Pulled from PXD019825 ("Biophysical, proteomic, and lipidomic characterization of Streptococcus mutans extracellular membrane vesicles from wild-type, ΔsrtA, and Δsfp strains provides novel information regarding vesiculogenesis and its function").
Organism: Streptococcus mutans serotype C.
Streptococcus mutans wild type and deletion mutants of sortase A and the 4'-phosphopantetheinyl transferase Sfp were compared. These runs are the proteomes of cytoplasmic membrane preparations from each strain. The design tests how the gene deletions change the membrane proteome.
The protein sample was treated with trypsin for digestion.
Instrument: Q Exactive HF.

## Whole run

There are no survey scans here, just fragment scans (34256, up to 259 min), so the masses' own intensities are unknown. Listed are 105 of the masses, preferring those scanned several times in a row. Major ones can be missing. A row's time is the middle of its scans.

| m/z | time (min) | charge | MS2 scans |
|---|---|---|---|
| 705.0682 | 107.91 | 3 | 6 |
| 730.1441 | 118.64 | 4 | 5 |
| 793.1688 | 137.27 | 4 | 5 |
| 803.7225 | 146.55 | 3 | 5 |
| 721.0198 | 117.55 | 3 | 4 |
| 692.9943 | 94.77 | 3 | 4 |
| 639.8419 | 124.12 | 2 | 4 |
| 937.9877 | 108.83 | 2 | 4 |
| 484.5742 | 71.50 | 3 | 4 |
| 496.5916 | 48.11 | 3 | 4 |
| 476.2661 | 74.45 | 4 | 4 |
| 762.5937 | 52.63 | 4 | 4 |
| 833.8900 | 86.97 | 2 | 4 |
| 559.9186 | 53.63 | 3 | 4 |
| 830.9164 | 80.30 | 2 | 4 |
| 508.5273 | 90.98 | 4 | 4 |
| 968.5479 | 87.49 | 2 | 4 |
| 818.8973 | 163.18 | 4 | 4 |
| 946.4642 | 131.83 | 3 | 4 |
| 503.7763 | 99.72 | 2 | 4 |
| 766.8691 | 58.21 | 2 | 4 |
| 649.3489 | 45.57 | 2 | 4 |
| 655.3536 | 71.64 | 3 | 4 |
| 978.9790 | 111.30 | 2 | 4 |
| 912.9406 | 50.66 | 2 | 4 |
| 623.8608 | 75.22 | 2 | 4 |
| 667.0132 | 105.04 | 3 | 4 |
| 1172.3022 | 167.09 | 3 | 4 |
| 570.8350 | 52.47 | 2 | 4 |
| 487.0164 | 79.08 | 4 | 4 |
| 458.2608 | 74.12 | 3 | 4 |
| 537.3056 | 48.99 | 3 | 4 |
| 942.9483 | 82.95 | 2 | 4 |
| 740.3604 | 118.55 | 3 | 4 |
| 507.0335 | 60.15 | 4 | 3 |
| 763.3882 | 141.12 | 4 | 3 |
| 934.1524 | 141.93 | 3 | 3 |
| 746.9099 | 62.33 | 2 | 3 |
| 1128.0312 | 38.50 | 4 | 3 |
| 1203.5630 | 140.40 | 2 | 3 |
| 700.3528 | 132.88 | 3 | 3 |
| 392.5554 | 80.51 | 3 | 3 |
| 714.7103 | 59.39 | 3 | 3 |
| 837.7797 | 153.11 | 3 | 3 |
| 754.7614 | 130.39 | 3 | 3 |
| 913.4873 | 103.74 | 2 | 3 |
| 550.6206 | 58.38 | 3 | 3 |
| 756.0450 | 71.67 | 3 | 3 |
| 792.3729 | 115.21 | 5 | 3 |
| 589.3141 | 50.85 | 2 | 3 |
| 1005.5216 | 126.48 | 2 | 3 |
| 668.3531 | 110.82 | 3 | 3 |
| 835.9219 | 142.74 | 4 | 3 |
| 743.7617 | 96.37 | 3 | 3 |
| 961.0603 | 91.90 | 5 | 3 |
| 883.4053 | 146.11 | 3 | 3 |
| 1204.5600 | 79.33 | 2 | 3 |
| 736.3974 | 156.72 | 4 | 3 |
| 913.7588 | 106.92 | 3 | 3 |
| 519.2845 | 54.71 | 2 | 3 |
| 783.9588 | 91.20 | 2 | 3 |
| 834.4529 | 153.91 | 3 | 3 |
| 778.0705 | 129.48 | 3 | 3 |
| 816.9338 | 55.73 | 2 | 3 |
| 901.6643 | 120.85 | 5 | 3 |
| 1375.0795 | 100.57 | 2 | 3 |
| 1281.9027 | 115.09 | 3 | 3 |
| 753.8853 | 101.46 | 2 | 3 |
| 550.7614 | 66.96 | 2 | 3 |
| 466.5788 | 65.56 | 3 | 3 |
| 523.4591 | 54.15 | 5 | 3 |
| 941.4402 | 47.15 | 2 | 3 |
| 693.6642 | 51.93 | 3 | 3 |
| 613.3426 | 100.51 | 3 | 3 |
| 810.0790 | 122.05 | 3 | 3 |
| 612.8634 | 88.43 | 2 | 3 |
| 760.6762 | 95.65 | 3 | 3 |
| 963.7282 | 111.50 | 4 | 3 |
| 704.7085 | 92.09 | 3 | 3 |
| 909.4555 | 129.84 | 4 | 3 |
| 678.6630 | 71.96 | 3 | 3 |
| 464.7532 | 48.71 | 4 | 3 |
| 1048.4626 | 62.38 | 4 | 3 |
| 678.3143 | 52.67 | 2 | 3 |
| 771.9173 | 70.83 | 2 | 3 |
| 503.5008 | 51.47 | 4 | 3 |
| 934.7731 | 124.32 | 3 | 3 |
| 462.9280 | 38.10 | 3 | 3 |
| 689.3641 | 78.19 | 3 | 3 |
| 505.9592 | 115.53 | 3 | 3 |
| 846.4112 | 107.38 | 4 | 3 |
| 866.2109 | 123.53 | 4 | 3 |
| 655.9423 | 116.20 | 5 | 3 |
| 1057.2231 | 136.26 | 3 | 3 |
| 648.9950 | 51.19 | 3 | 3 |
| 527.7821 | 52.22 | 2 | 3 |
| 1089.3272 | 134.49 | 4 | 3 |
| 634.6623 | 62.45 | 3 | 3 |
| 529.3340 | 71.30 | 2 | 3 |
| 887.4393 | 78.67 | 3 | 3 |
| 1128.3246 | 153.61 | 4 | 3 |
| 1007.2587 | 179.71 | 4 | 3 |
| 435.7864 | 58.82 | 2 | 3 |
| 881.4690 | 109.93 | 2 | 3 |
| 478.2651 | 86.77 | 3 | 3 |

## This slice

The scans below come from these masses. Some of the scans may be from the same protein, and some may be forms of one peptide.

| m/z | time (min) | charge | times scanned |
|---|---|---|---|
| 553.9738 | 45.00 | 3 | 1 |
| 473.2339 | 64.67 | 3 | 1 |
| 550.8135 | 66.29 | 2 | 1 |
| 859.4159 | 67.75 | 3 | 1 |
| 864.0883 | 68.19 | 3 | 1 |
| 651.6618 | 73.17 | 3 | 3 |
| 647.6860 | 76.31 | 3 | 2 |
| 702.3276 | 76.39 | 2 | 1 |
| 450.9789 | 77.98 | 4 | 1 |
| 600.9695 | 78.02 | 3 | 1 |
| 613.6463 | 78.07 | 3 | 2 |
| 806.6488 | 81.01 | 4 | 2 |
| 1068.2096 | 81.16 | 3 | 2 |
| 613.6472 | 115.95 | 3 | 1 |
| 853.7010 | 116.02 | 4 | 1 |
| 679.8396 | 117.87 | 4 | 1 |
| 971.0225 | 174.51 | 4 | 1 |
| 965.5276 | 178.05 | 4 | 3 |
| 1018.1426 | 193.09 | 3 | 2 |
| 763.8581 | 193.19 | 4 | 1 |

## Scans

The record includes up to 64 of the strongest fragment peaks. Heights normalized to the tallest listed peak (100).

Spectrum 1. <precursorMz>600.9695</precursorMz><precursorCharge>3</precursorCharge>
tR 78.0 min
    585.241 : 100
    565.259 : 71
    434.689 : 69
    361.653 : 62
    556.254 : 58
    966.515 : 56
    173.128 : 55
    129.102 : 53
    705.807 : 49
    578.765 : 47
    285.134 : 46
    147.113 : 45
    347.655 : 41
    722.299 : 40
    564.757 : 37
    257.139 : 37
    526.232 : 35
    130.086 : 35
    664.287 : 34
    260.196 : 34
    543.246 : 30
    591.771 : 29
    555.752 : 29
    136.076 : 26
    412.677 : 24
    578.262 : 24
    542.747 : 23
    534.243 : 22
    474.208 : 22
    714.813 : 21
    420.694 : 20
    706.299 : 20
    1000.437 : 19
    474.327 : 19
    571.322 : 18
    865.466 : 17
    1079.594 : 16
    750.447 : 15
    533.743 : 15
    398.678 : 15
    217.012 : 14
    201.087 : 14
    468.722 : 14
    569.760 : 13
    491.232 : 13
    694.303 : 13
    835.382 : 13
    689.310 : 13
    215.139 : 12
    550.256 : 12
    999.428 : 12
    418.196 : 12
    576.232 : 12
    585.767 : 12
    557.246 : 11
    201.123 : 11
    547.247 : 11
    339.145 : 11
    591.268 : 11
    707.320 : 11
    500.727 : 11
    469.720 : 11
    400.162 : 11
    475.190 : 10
Fragment assignments:
- y1 +K, 147.113
- y2 +L, 260.196
- y4 +TL, 474.327
- y7 +DFE, 865.466
- y8 +T, 966.515
- y9 +L, 1079.594
- b2 +HF, 285.134
- b3 +D, 400.162
- b5 +GQ, 585.241
- b6 +H, 722.299
- b6 2+, 361.653
- b7 +L, 835.382
- b7 2+, 418.196
- b8 2+ +T, 468.722
- b9 2+ +D, 526.232
- b11 2+ +FE, 664.287
- b12 2+ +T, 714.813
- y1-H2O, 129.102
- y1-NH3, 130.086
- b12-H2O 2+, 705.807
- b12-NH3 2+, 706.299
- a2, 257.139
- a5, 557.246
- a6, 694.303
- int LT, 215.139
Interpretation: HFDGQHLTDFETLLK
Confidence in the match: near certain

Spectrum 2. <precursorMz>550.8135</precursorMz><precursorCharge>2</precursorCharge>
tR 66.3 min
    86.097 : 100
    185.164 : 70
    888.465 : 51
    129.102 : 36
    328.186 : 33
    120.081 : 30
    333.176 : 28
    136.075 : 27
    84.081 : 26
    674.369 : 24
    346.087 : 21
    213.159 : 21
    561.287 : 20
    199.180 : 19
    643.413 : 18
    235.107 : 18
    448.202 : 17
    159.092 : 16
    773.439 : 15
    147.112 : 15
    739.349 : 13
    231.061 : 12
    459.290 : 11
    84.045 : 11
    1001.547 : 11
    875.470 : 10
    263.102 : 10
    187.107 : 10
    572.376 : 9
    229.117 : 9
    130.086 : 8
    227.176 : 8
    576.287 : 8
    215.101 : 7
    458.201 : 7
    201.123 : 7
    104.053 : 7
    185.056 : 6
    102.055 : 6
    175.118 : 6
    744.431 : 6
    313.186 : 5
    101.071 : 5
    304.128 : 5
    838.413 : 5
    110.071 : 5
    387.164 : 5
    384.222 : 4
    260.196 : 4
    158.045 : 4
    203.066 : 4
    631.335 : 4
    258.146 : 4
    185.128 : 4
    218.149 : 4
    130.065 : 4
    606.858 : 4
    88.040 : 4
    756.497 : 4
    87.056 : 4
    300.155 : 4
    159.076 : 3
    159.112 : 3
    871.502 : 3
Fragment assignments:
- y1 +K, 147.112
- y3 +GE, 333.176
- y4 +D, 448.202
- y5 +L, 561.287
- y6 +L, 674.369
- y7 +V, 773.439
- y8 +D, 888.465
- y9 +L, 1001.547
- b2 +VL, 213.159
- b3 +D, 328.186
- y1-H2O, 129.102
- y1-NH3, 130.086
- y2-H2O, 258.146
- a2, 185.164
- int DV-CO, 187.107
- int LL-CO, 199.180
- int LD-CO, 201.123
- int DV, 215.101
- int LL, 227.176
- int LD, 229.117
- Imm-E-H2O, 84.045
- Imm-K-NH3, 84.081
- Imm-L/I, 86.097
- Imm-D, 88.040
- Imm-E, 102.055
Interpretation: VLDVLLDGEK
Confidence in the match: near certain

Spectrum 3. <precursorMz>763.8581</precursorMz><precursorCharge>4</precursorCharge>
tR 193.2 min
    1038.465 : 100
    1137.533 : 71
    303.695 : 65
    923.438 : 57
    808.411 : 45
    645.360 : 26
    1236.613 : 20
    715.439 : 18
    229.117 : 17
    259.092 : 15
Fragment assignments:
- y5, 645.360
- y6 +Y, 808.411
- y7 +D, 923.438
- y8 +D, 1038.465
- y9 +V, 1137.533
- y10 +V, 1236.613
- int EV, 229.117
- int EE, 259.092
Interpretation: MFGYNTQEVEEFLDIVVDDYEELVR
Confidence in the match: very likely

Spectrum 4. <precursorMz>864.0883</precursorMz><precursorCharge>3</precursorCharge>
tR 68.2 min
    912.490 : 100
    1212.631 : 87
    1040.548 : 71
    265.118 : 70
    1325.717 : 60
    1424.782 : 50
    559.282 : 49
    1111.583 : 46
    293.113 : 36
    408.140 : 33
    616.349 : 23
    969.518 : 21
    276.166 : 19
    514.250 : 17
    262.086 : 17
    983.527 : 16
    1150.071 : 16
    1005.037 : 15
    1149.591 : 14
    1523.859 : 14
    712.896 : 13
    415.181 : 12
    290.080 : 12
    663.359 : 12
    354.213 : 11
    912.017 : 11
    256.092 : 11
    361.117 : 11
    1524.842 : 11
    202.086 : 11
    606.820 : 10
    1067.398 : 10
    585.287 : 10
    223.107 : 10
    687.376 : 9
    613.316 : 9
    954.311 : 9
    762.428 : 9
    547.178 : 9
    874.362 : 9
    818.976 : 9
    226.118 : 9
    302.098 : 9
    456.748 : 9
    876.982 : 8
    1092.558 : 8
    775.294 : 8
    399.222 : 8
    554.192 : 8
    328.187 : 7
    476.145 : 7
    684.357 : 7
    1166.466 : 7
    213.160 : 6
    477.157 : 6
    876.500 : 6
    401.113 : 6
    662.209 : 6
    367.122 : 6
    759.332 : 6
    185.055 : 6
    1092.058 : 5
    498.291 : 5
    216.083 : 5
Fragment assignments:
- y2 +TR, 276.166
- y5 +PGE, 559.282
- y6 +K, 687.376
- y8 +PQ, 912.490
- y8 2+, 456.748
- y9 +A, 983.527
- y10 +G, 1040.548
- y11 +A, 1111.583
- y12 +T, 1212.631
- y12 2+, 606.820
- y13 +I, 1325.717
- y13 2+, 663.359
- y14 +V, 1424.782
- y14 2+, 712.896
- y15 +V, 1523.859
- y15 2+, 762.428
- y16 2+ +L, 818.976
- y19 2+ +DAD, 969.518
- y20 2+ +A, 1005.037
- y21 2+ +C(pam), 1092.058
- b2 +YE, 293.113
- b3 +D, 408.140
- b8, 954.311
- b9 +L, 1067.398
- b10 +V, 1166.466
- y4-NH3 2+, 223.107
- a2, 265.118
- int LV, 213.160
- int PQ, 226.118
- int DC(pam)-CO, 262.086
- int DC(pam), 290.080
- int DAD, 302.098
- int DLV, 328.187
- int PQK, 354.213
- int DC(pam)A, 361.117
- int ADLV, 399.222
- int DADL, 415.181
- int DC(pam)AD, 476.145
- y21 2+ isotope, 1092.558
Interpretation: YEDC(pam)ADADLVVITAGAPQKPGETR
Confidence in the match: likely

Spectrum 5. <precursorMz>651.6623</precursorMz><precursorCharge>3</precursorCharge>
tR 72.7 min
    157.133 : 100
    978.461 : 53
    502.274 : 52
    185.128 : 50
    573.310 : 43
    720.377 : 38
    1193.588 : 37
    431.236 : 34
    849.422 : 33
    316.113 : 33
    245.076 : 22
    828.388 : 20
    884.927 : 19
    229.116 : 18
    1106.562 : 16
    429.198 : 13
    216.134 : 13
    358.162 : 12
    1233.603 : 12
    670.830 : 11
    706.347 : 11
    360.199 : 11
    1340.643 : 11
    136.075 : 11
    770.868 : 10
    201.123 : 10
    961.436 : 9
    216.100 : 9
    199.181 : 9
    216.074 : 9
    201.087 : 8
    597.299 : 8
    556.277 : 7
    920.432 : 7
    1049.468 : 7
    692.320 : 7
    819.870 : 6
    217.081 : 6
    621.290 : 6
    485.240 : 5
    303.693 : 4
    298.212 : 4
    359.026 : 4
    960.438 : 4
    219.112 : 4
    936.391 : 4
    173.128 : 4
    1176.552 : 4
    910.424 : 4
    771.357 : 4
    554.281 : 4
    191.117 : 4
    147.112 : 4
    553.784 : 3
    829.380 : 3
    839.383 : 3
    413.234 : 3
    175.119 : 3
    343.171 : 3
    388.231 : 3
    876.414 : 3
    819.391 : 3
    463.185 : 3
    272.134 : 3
Fragment assignments:
- y3 +ARN, 360.199
- y4 +A, 431.236
- y5 +A, 502.274
- y6 +A, 573.310
- y7 +F, 720.377
- y8 +E, 849.422
- y9 +E, 978.461
- y10 +K, 1106.562
- y10 2+, 553.784
- y11 +S, 1193.588
- y11 2+, 597.299
- y12 +F, 1340.643
- y12 2+, 670.830
- y13 2+ +A, 706.347
- y14 2+ +E, 770.868
- y15 2+ +D, 828.388
- y16 2+ +I, 884.927
- b2 +AI, 185.128
- b3 +I, 298.212
- b4 +D, 413.234
- b11, 1233.603
- y2-NH3, 272.134
- y3-NH3, 343.171
- y5-NH3, 485.240
- y6-NH3, 556.277
- y9-NH3, 961.436
- y11-NH3, 1176.552
- y15-H2O 2+, 819.391
- y15-NH3 2+, 819.870
- y16-NH3 2+, 876.414
- a2, 157.133
- int AF-CO, 191.117
- int EA, 201.087
- int ID-CO, 201.123
- int SK, 216.134
- int DE-CO, 217.081
- int AF, 219.112
- int ID, 229.116
- int DE, 245.076
- int DEA, 316.113
- int IDE, 358.162
- int IDEA, 429.198
- int DEAF, 463.185
- y10 2+ isotope, 554.281
Interpretation: AIIDEAFSKEEFAAAARN
Confidence in the match: near certain

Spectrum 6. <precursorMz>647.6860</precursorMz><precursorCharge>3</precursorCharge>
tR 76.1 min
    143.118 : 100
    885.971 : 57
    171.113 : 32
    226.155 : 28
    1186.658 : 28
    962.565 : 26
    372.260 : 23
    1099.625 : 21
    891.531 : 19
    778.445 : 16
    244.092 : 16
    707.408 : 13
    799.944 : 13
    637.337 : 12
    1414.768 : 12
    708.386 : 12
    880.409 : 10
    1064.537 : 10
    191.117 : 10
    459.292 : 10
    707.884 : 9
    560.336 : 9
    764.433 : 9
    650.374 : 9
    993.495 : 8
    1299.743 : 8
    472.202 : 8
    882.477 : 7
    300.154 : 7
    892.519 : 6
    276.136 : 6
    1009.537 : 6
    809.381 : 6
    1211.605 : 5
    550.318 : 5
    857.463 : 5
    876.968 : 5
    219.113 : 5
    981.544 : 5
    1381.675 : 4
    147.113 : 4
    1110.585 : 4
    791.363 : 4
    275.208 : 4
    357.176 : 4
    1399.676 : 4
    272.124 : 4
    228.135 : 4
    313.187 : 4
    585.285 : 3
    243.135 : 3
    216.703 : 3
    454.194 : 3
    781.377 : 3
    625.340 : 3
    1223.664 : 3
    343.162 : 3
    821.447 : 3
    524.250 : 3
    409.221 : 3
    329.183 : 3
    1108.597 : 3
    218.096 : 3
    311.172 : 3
Fragment assignments:
- y1 +K, 147.113
- y2 +K, 275.208
- y3 +P, 372.260
- y4 +S, 459.292
- y5 +T, 560.336
- y6 +F, 707.408
- y7 +A, 778.445
- y8 +L, 891.531
- y9 +A, 962.565
- y10 +H, 1099.625
- y10 2+, 550.318
- y11 +S, 1186.658
- y12 +L, 1299.743
- y12 2+, 650.374
- y13 +D, 1414.768
- y13 2+, 707.884
- y14 2+ +L, 764.433
- y15 2+ +A, 799.944
- y16 2+ +D, 857.463
- y17 2+ +G, 885.971
- b2 +AV, 171.113
- b3 +G, 228.135
- b4 +D, 343.162
- y17-H2O 2+, 876.968
- a2, 143.118
- int PK, 226.155
- int GDA, 244.092
- int VGD, 272.124
- int DAL, 300.154
- int SPK, 313.187
- int GDAL, 357.176
- int LSHA, 409.221
- y13 2+ isotope, 708.386
Interpretation: AVGDALDLSHALAFTSPKK
Confidence in the match: near certain
Likely co-fragmented peptide: AFGIAEQLEVGTVHINNK/3 at m/z 647.35, with b2 219.113, b3 276.136, y5 625.340, y8 882.477, y9 981.544, y10 1110.585

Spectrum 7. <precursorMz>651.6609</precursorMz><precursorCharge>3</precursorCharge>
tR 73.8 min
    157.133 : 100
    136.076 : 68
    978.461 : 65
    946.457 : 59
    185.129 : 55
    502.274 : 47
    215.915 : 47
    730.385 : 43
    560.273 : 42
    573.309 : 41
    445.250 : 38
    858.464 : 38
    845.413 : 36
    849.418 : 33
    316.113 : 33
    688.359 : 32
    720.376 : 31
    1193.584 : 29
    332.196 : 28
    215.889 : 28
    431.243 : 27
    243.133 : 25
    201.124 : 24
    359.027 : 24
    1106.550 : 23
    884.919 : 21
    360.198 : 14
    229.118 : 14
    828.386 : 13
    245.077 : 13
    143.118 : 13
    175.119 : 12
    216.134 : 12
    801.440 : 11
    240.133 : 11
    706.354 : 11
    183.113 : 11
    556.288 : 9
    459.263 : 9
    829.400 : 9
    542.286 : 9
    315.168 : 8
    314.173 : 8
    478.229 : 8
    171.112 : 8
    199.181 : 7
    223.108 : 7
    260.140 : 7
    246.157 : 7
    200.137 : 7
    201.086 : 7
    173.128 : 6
Same precursor as scan 5. Shared peaks include scan 5's y7, y8, y9, y10, y11, y13 2+, y15 2+ and y16 2+.
Fragment assignments:
- y3 +ARN, 360.198
- y4 +A, 431.243
- y5 +A, 502.274
- y6 +A, 573.309
- y7 +F, 720.376
- y8 +E, 849.418
- y9 +E, 978.461
- y10 +K, 1106.550
- y11 +S, 1193.584
- y13 2+ +AF, 706.354
- y15 2+ +DE, 828.386
- y16 2+ +I, 884.919
- b2 +AI, 185.129
- b5 +IDE, 542.286
- y6-NH3, 556.288
- b8-H2O, 829.400
- a2, 157.133
- int EA, 201.086
- int ID-CO, 201.124
- int SK, 216.134
- int ID, 229.118
- int DE, 245.077
- int DEA, 316.113
Interpretation: AIIDEAFSKEEFAAAARN
Confidence in the match: near certain

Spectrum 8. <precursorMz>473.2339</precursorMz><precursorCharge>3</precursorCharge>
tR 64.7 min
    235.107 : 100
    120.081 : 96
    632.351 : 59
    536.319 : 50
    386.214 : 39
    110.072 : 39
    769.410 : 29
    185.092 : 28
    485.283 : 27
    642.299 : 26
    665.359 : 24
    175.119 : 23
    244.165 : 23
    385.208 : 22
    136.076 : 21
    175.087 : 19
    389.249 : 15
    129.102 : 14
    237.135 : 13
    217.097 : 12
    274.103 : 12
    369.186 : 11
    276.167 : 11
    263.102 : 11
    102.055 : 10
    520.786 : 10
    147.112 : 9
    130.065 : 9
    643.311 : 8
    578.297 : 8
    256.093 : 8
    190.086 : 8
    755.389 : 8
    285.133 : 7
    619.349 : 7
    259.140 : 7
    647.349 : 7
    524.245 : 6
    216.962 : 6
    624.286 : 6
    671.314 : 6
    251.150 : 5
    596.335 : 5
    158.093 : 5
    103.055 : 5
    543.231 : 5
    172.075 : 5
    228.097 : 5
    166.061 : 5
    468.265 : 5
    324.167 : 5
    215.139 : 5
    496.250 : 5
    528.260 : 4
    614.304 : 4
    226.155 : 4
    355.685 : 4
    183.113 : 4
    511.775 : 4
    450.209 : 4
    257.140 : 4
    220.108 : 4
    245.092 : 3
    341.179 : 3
Fragment assignments:
- y1 +R, 175.119
- y3 +PN, 386.214
- y4 +V, 485.283
- y5 +F, 632.351
- y6 +H, 769.410
- y6 2+, 385.208
- y9 2+ +GTL, 520.786
- y10 2+ +D, 578.297
- b2 +DF, 263.102
- y1-NH3, 158.093
- y3-NH3, 369.186
- y9-H2O 2+, 511.775
- b2-H2O, 245.092
- a2, 235.107
- int TL, 215.139
- int LH, 251.150
- int DGT-H2O, 256.093
- int HF-CO, 257.140
- int DGT, 274.103
- int HF, 285.133
- Imm-H, 110.072
- Imm-F, 120.081
Interpretation: DFDGTLHFVPNR
Confidence in the match: near certain
Likely co-fragmented peptide: VHSFGNIEFLTR/3 at m/z 473.92, with b2 237.135, y2 276.167, b3 324.167, y3 389.249, b5 528.260, y4 536.319, b6 642.299, y5 665.359

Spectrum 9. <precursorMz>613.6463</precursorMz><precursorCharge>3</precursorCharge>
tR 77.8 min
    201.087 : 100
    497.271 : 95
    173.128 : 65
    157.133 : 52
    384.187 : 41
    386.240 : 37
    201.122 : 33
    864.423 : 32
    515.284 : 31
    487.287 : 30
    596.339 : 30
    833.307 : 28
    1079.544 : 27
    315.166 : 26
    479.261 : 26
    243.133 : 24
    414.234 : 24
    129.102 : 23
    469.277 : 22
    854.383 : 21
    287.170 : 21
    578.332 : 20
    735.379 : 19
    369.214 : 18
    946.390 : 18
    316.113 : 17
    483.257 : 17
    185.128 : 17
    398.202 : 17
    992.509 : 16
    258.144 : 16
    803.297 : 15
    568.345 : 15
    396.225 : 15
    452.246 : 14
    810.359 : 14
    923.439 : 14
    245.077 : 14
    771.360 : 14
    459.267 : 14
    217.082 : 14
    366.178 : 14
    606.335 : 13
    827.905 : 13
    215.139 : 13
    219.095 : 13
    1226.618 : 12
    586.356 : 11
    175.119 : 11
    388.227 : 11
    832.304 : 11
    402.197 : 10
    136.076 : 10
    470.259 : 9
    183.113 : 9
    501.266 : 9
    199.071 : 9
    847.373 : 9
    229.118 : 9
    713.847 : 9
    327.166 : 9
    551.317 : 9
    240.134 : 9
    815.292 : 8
Compared with scan 7, this peptide measures about 114.04 Da lighter. The peaks in common include scan 7's b2. Shifted by that mass: scan 7's y5 to 388.227 (y4 here), y6 to 459.267 (y5 here), y7 to 606.335 (y6 here), y8 to 735.379 (y7 here), y9 to 864.423 (y8 here).
Fragment assignments:
- y1 +R, 175.119
- y4 +AAA, 388.227
- y5 +A, 459.267
- y6 +F, 606.335
- y7 +E, 735.379
- y8 +E, 864.423
- y9 +K, 992.509
- y10 +S, 1079.544
- y11 +F, 1226.618
- y13 2+ +EA, 713.847
- y14 2+ +D, 771.360
- y15 2+ +I, 827.905
- b2 +AI, 185.128
- b9-H2O 2+, 479.261
- a2, 157.133
- int DEA, 316.113
Interpretation: AIIDEAFSKEEFAAAAR
Confidence in the match: near certain

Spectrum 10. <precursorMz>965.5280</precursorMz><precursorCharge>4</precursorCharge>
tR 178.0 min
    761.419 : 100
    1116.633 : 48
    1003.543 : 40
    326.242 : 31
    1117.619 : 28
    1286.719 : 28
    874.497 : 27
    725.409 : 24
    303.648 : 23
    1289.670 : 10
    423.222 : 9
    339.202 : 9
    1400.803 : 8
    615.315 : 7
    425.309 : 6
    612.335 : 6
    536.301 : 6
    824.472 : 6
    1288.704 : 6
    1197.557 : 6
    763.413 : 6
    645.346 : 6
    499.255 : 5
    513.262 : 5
Fragment assignments:
- y3 +FEK, 423.222
- y4 +L, 536.301
- y6 +PQ, 761.419
- y7 +I, 874.497
- y8 +E, 1003.543
- y9 +I, 1116.633
- y11 +GI, 1286.719
- b3 +VIL, 326.242
- b4 +V, 425.309
- b8, 725.409
- b9 +V, 824.472
- b14, 1289.670
- int IPQ, 339.202
Interpretation: VILVGDGAVGSSYAFALVNQGIAQELGIIEIPQLFEK
Confidence in the match: very likely

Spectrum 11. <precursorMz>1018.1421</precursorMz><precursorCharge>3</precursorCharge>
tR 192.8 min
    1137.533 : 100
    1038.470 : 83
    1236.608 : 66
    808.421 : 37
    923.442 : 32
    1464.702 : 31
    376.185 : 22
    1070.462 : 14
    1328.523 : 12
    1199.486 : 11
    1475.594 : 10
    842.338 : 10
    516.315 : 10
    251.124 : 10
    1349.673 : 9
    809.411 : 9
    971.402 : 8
The same neutral mass as scan 3, at another charge and at about the same time. The peaks in common include that scan's y6, y7, y8, y9 and y10.
Fragment assignments:
- y4, 516.315
- y6 +YE, 808.421
- y7 +D, 923.442
- y8 +D, 1038.470
- y9 +V, 1137.533
- y10 +V, 1236.608
- y11 +I, 1349.673
- y12 +D, 1464.702
- b7, 842.338
- b8 +E, 971.402
- b9 +V, 1070.462
- b10 +E, 1199.486
- b11 +E, 1328.523
- b12 +F, 1475.594
- a2, 251.124
- int FLD, 376.185
Interpretation: MFGYNTQEVEEFLDIVVDDYEELVR
Confidence in the match: near certain

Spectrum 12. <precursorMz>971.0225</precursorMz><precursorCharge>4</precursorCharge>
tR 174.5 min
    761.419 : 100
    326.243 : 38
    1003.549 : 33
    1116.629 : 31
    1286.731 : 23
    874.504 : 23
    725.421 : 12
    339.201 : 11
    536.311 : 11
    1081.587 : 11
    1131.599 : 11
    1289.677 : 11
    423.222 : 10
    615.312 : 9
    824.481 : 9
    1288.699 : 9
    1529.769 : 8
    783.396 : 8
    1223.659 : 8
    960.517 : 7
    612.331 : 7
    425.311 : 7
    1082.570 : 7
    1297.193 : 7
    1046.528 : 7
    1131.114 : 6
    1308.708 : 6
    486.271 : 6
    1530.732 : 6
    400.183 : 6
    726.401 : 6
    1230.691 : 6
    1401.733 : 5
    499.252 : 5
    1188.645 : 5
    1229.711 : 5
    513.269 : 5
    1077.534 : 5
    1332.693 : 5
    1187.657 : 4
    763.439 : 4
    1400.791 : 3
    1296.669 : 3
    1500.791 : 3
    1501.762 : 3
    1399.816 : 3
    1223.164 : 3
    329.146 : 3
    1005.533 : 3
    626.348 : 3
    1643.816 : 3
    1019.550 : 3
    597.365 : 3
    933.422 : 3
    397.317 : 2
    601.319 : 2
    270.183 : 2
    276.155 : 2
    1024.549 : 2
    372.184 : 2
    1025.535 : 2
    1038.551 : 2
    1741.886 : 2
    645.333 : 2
Compared with scan 10, this peptide measures about 21.98 Da heavier. Shared peaks include that scan's b14, y3, y4, y6, y7, y8, y9 and y11.
Fragment assignments:
- y2 +EK, 276.155
- y3 +F, 423.222
- y4 +L, 536.311
- y6 +PQ, 761.419
- y7 +I, 874.504
- y8 +E, 1003.549
- y9 +I, 1116.629
- y10 +I, 1229.711
- y11 +G, 1286.731
- y12 +L, 1399.816
- y17 2+, 960.517
- y18 2+ +Q, 1024.549
- y19 2+ +N, 1081.587
- y20 2+ +V, 1131.114
- y21 2+ +L, 1187.657
- y22 2+ +A, 1223.164
- y27 2+, 1500.791
- b3 +VIL, 326.243
- b4 +V, 425.311
- b6 +GD, 597.365
- b8 +GA, 725.421
- b9 +V, 824.481
- b14, 1289.677
- a4, 397.317
- int LVG, 270.183
- int VGDG, 329.146
- int IPQ, 339.201
- int PQLF, 486.271
- int PQLFE, 615.312
- y22 2+ isotope, 1223.659
Interpretation: VILVGDGAVGSSYAFALVNQGIAQELGIIEIPQLFEK plus a sodium ion in place of a proton (+21.982 Da), site not determined
Confidence in the match: very likely

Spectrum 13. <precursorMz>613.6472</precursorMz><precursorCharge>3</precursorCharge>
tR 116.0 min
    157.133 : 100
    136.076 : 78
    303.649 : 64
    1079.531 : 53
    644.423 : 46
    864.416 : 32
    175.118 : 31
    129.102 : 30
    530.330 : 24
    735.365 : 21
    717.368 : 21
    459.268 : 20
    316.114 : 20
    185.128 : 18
Same precursor as scan 9, but 38 min later. The peaks in common include that scan's b2, y1, y5, y7, y8 and y10.
Fragment assignments:
- y1 +R, 175.118
- y5, 459.268
- y7 +EF, 735.365
- y8 +E, 864.416
- y10 +SK, 1079.531
- b2 +AI, 185.128
- y7-H2O, 717.368
- a2, 157.133
- int DEA, 316.114
Interpretation: AIIDEAFSKEEFAAAAR
Confidence in the match: very likely

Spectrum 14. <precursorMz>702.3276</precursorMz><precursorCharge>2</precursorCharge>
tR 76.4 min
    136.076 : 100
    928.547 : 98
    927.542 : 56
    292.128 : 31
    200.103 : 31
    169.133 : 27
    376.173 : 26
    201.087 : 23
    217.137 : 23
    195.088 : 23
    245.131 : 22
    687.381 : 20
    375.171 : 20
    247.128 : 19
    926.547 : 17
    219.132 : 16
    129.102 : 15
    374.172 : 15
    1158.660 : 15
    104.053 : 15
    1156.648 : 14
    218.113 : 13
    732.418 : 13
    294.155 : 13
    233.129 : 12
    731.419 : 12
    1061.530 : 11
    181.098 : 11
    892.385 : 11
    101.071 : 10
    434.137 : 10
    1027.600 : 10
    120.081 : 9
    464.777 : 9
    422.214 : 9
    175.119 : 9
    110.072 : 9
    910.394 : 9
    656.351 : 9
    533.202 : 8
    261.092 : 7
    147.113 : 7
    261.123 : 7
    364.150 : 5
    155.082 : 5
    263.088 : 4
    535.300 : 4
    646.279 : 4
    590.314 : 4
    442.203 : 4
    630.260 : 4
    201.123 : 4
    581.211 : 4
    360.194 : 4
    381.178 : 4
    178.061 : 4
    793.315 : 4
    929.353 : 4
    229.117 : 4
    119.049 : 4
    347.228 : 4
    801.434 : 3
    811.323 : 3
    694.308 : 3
Fragment assignments:
- y2 +QA, 218.113
- y3 +Y, 381.178
- b7, 811.323
- b8 +V, 910.394
- y2-H2O, 200.103
- y2-NH3, 201.087
- y3-NH3, 364.150
- b3-H2O, 360.194
- b7-H2O, 793.315
- b8-H2O, 892.385
- Imm-Q, 101.071
- Imm-Y, 136.076
Interpretation: YTIC(cam)SGEVIYQA
Confidence in the match: very likely
Likely co-fragmented peptide: GHVQITDKSNVMMTSIPYNPGWTVK/4 at m/z 701.60, with y1 147.113, b2 195.088, b3 294.155, y3 347.228, b4 422.214, b5 535.300, y6 687.381

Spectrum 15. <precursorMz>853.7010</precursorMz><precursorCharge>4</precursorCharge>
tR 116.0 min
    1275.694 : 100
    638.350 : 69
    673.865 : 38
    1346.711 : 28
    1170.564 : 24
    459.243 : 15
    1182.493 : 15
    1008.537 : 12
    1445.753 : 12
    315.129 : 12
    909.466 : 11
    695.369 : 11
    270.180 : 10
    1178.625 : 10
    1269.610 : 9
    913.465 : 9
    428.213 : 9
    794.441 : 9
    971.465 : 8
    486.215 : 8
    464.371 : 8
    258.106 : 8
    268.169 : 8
Fragment assignments:
- y3 +HFR, 459.243
- y5 +HV, 695.369
- y6 +V, 794.441
- y7 +D, 909.466
- y8 +V, 1008.537
- y10 +GL, 1178.625
- y11 +P, 1275.694
- y11 2+, 638.350
- y12 +A, 1346.711
- y12 2+, 673.865
- b4, 428.213
- b9, 971.465
- b11 +AQ, 1170.564
- b12 +V, 1269.610
- int AEG, 258.106
- int GLV, 270.180
- int AEN, 315.129
- int ENIE, 486.215
Interpretation: IAENIESVDAQVIDAEGLVVAPGLVDVHVHFR
Confidence in the match: very likely

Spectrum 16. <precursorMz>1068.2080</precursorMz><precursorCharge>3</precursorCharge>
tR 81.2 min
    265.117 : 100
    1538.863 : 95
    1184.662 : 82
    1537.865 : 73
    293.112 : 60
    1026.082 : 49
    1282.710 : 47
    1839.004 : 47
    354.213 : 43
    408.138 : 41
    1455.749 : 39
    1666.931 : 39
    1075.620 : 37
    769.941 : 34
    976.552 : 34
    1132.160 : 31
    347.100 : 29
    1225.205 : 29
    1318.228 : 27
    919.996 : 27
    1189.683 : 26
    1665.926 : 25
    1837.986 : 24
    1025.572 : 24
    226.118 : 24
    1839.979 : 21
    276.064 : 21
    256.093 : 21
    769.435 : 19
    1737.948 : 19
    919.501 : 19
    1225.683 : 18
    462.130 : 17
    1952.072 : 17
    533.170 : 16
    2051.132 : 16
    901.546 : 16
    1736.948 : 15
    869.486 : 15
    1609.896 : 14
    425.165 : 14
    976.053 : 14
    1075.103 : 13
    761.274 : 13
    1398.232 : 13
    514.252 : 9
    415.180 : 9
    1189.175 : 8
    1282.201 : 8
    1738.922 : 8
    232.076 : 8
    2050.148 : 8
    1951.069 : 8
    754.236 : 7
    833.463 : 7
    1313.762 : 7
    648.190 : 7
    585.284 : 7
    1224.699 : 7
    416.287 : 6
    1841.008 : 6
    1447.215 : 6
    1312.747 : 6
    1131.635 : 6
Fragment assignments:
- y4, 416.287
- y8, 901.546
- y11 +PGE, 1184.662
- y12 +K, 1312.747
- y14 +PQ(deam), 1538.863
- y14 2+, 769.941
- y15 +A, 1609.896
- y16 +G, 1666.931
- y17 +A, 1737.948
- y17 2+, 869.486
- y18 +T, 1839.004
- y18 2+, 919.996
- y19 +I, 1952.072
- y19 2+, 976.552
- y20 +V, 2051.132
- y20 2+, 1026.082
- y21 2+ +V, 1075.620
- y22 2+ +L, 1132.160
- y23 2+ +D, 1189.683
- y24 2+ +A, 1225.205
- y25 2+ +D, 1282.710
- y26 2+ +A, 1318.228
- y27 2+ +C(cam), 1398.232
- y28 2+ +D, 1455.749
- b2 +YE, 293.112
- b3 +D, 408.138
- b6 +C(cam)AD, 754.236
- y28-NH3 2+, 1447.215
- a2, 265.117
- int GAP, 226.118
- int C(cam)A, 232.076
- int DC(cam), 276.064
- int DC(cam)AD, 462.130
Interpretation: YEDC(cam)ADADLVVITAGAPQ(deam)KPGETRLDLVGK
Confidence in the match: very likely

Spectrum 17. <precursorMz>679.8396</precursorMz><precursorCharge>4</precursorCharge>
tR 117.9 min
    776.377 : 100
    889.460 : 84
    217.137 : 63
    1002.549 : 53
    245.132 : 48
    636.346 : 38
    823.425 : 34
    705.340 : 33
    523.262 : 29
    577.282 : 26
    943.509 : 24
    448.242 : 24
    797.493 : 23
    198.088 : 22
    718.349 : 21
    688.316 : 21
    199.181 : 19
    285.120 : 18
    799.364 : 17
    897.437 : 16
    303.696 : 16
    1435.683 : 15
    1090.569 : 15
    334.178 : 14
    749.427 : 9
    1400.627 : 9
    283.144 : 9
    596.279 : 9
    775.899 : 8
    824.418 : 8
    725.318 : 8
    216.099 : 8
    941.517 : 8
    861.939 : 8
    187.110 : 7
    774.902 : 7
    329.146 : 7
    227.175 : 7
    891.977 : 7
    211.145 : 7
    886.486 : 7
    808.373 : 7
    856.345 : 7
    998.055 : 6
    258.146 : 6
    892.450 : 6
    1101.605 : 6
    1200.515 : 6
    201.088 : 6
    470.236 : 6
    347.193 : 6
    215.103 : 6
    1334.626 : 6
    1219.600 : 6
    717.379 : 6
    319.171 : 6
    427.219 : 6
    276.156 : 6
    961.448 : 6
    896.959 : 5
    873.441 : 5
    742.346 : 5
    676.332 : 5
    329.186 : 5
Fragment assignments:
- y2 +EK, 276.156
- y3 +A, 347.193
- y4 +T, 448.242
- y5 +E, 577.282
- y6 +Q, 705.340
- y7 +A, 776.377
- y8 +L, 889.460
- y9 +I, 1002.549
- y10 +V, 1101.605
- b3 +LGY, 334.178
- b5 +FD, 596.279
- b6 +E, 725.318
- b7 +M, 856.345
- b10 +KES, 1200.515
- b12 +LS, 1400.627
- b14 2+ +QS, 808.373
- y2-H2O, 258.146
- y3-H2O, 329.186
- y6-NH3, 688.316
- b14-H2O 2+, 799.364
- int SV, 187.110
- int SQ-H2O, 198.088
- int IL-CO, 199.181
- int AE, 201.088
- int SQ, 216.099
- int IL, 227.175
- int AQE, 329.146
Interpretation: LGYFDEMKESLSQSVILAQETAEK
Confidence in the match: near certain

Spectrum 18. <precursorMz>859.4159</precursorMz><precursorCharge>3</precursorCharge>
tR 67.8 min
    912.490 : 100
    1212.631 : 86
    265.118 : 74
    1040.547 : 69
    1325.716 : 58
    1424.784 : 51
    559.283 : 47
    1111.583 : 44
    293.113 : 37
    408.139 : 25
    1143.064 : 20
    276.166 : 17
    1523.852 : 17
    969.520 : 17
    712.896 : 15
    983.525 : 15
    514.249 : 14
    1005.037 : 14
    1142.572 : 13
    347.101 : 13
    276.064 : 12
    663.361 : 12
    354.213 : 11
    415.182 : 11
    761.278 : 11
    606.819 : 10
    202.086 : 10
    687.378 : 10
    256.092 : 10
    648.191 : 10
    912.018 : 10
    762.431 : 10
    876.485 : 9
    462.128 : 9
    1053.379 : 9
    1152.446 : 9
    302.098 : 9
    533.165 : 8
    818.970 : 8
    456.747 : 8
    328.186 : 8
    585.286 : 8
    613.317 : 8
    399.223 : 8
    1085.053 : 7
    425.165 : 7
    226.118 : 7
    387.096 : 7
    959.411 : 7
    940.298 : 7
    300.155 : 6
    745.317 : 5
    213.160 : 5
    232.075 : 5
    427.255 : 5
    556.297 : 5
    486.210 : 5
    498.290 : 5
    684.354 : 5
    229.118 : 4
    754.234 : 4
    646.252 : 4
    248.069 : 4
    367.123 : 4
Relative to scan 16, this peptide measures about 626.38 Da lighter. Recurring here: that scan's b2, b3 and b6. Moved by the same mass, divided by the ion's charge: that scan's y14 to 912.490 (y8 here), y14 2+ to 456.747 (y8 2+ here), y15 to 983.525 (y9 here), y16 to 1040.547 (y10 here), y17 to 1111.583 (y11 here).
Fragment assignments:
- y2 +TR, 276.166
- y5 +PGE, 559.283
- y6 +K, 687.378
- y8 +PQ, 912.490
- y8 2+, 456.747
- y9 +A, 983.525
- y10 +G, 1040.547
- y11 +A, 1111.583
- y11 2+, 556.297
- y12 +T, 1212.631
- y12 2+, 606.819
- y13 +I, 1325.716
- y13 2+, 663.361
- y14 +V, 1424.784
- y14 2+, 712.896
- y15 +V, 1523.852
- y15 2+, 762.431
- y16 2+ +L, 818.970
- y17 2+ +D, 876.485
- y19 2+ +DA, 969.520
- y20 2+ +A, 1005.037
- y21 2+ +C(cam), 1085.053
- y22 2+ +D, 1142.572
- b2 +YE, 293.113
- b3 +D, 408.139
- b6 +C(cam)AD, 754.234
- b8 +AD, 940.298
- b9 +L, 1053.379
- b10 +V, 1152.446
- a2, 265.118
- int LV, 213.160
- int PQ, 226.118
- int DL, 229.118
- int C(cam)A, 232.075
- int DC(cam)-CO, 248.069
- int DC(cam), 276.064
- int ADL, 300.155
- int DAD, 302.098
- int DLV, 328.186
- int DC(cam)A, 347.101
- int PQK, 354.213
- int ADLV, 399.223
- int DADL, 415.182
- int DLVV, 427.255
- int DC(cam)AD, 462.128
- y22 2+ isotope, 1143.064
Interpretation: YEDC(cam)ADADLVVITAGAPQKPGETR
Confidence in the match: near certain

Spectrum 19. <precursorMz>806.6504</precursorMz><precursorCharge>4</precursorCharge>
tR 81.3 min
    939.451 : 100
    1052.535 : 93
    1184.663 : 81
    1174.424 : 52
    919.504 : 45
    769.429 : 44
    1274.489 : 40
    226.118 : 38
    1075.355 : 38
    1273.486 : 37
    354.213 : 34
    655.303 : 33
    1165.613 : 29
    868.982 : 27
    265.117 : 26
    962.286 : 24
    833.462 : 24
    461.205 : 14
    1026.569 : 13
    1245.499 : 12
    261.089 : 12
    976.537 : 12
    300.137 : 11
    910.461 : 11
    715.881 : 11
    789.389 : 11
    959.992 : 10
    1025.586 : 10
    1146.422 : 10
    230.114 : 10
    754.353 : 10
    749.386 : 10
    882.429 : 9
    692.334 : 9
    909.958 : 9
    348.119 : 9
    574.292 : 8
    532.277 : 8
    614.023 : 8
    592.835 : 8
Fragment assignments:
- y11, 1184.663
- y11 2+, 592.835
- y14 2+ +PQK, 769.429
- y16 2+ +GA, 833.462
- y17 2+ +A, 868.982
- y18 2+ +T, 919.504
- y20 2+ +VI, 1025.586
- b8, 962.286
- b9 +L, 1075.355
- b10 +V, 1174.424
- b11 +V, 1273.486
- a11, 1245.499
- int GAP, 226.118
- int TAG, 230.114
- int PQK, 354.213
- b11 isotope, 1274.489
Interpretation: YEDC(cam)ADADLVVITAGAPQKPGETRLDLVGK with a sodium ion in place of a proton (+21.982 Da); the site is not settled
Confidence in the match: toss-up

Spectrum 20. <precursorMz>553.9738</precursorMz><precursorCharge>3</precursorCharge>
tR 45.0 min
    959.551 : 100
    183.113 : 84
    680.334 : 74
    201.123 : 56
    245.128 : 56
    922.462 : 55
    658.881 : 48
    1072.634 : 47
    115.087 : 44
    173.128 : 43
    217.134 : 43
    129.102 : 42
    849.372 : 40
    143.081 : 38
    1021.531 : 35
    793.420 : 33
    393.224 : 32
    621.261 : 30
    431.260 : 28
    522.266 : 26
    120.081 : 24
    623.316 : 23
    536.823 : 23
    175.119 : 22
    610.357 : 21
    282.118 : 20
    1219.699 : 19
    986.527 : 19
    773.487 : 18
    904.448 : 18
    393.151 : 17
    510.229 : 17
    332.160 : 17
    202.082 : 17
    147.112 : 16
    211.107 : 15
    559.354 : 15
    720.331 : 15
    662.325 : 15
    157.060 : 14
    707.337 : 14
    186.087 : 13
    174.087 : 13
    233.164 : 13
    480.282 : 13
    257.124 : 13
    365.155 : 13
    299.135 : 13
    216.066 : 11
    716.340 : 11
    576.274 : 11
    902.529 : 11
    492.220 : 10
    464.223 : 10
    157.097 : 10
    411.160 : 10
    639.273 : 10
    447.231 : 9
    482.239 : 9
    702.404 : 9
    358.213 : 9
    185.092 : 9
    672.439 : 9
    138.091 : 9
Fragment assignments:
- y1 +K, 147.112
- y4 +GQV, 431.260
- y5 +K, 559.354
- y6 +L, 672.439
- y7 +T, 773.487
- y8 +E, 902.529
- y9 +G, 959.551
- y9 2+, 480.282
- y10 +I, 1072.634
- y10 2+, 536.823
- y11 +F, 1219.699
- y11 2+, 610.357
- y12 2+ +P, 658.881
- y13 2+ +S, 702.404
- b2 +AA, 143.081
- b3 +N, 257.124
- y1-H2O, 129.102
- a2, 115.087
- int NSP, 299.135
- int SPF, 332.160
- int PFI, 358.213
- Imm-F, 120.081
Interpretation: AANSPFIGETLKGQVK
Confidence in the match: near certain
Likely co-fragmented peptide: EVEGSHVEIGTEFAR/3 at m/z 553.94, with y1 175.119, y3 393.224, y4 522.266, y5 623.316, b6 639.273, y6 680.334, y7 793.420, y8 922.462, y9 1021.531

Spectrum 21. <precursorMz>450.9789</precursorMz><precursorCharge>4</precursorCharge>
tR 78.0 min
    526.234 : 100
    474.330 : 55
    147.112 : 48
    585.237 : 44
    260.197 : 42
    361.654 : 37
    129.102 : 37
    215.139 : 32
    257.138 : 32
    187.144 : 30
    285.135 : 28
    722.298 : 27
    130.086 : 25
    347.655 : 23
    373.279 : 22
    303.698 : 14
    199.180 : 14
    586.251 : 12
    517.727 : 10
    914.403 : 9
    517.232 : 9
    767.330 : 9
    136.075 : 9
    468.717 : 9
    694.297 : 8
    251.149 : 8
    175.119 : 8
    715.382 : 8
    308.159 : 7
The same neutral mass as scan 1, in a different charge state and at about the same time. Recurring here: scan 1's b5, b6, b6 2+, b8 2+, b9 2+, y1, y2 and y4.
Fragment assignments:
- y1 +K, 147.112
- y2 +L, 260.197
- y3 +L, 373.279
- y3 2+, 187.144
- y4 +T, 474.330
- b2 +HF, 285.135
- b5 +DGQ, 585.237
- b6 +H, 722.298
- b6 2+, 361.654
- b8 2+ +LT, 468.717
- b9 2+ +D, 526.234
- y1-H2O, 129.102
- y1-NH3, 130.086
- b9-H2O 2+, 517.232
- b9-NH3 2+, 517.727
- a2, 257.138
- int LT, 215.139
- int HL, 251.149
Interpretation: HFDGQHLTDFETLLK
Confidence in the match: near certain

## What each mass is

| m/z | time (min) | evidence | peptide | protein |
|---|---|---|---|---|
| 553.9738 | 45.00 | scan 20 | AANSPFIGETLKGQVK | pyrC |
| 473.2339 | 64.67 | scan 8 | DFDGTLHFVPNR | Mechanosensitive ion channel family protein (A0AAX1K2B6) |
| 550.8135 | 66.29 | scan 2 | VLDVLLDGEK | pyrC |
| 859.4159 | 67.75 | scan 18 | YEDC(cam)ADADLVVITAGAPQKPGETR | ldh |
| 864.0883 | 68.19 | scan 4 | YEDC(pam)ADADLVVITAGAPQKPGETR (uncertain) | ldh, if the peptide is right |
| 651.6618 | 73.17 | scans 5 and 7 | AIIDEAFSKEEFAAAARN | ldh |
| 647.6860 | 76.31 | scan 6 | AVGDALDLSHALAFTSPKK | ldh |
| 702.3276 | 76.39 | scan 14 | YTIC(cam)SGEVIYQA | pyrC |
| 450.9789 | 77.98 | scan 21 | HFDGQHLTDFETLLK | pyrC |
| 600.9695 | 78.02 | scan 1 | HFDGQHLTDFETLLK | pyrC |
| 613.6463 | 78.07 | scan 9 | AIIDEAFSKEEFAAAAR | ldh |
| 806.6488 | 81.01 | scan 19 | YEDC(cam)ADADLVVITAGAPQKPGETRLDLVGK + a sodium ion in place of a proton (+21.982 Da) (site open) (only a guess) | ldh, if the peptide is right |
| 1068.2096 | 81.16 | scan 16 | YEDC(cam)ADADLVVITAGAPQ(deam)KPGETRLDLVGK | ldh |
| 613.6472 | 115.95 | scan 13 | AIIDEAFSKEEFAAAAR | ldh |
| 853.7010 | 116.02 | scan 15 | IAENIESVDAQVIDAEGLVVAPGLVDVHVHFR | pyrC |
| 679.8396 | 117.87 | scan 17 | LGYFDEMKESLSQSVILAQETAEK | DivIVA domain-containing protein (A0AAX1K0I7) |
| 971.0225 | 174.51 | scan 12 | VILVGDGAVGSSYAFALVNQGIAQELGIIEIPQLFEK + a sodium ion in place of a proton (+21.982 Da) (site open) | ldh |
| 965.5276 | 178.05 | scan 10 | VILVGDGAVGSSYAFALVNQGIAQELGIIEIPQLFEK | ldh |
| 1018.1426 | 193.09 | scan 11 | MFGYNTQEVEEFLDIVVDDYEELVR | DivIVA domain-containing protein (A0AAX1K0I7) |
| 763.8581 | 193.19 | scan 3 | MFGYNTQEVEEFLDIVVDDYEELVR | DivIVA domain-containing protein (A0AAX1K0I7) |

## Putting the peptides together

- Scans 1, 2, 14, 15, 20 and 21: 5 peptides of Dihydroorotase (pyrC, A0AAX1K3H1). These scans cover residues 19-28, 32-63, 127-141 and 395-422 of its 422 residues.
- Scans 3, 11 and 17: 2 peptides of DivIVA domain-containing protein (IGS65_005155, A0AAX1K0I7). These scans cover residues 17-41 and 57-80 of its 271 residues.
- Scans 5, 6, 7, 9, 10, 12, 13, 16 and 18: 6 peptides of L-lactate dehydrogenase (ldh, P26283). These scans cover residues 10-65, 71-100 and 311-328 of its 328 residues. Scans 4 and 19 may belong here too.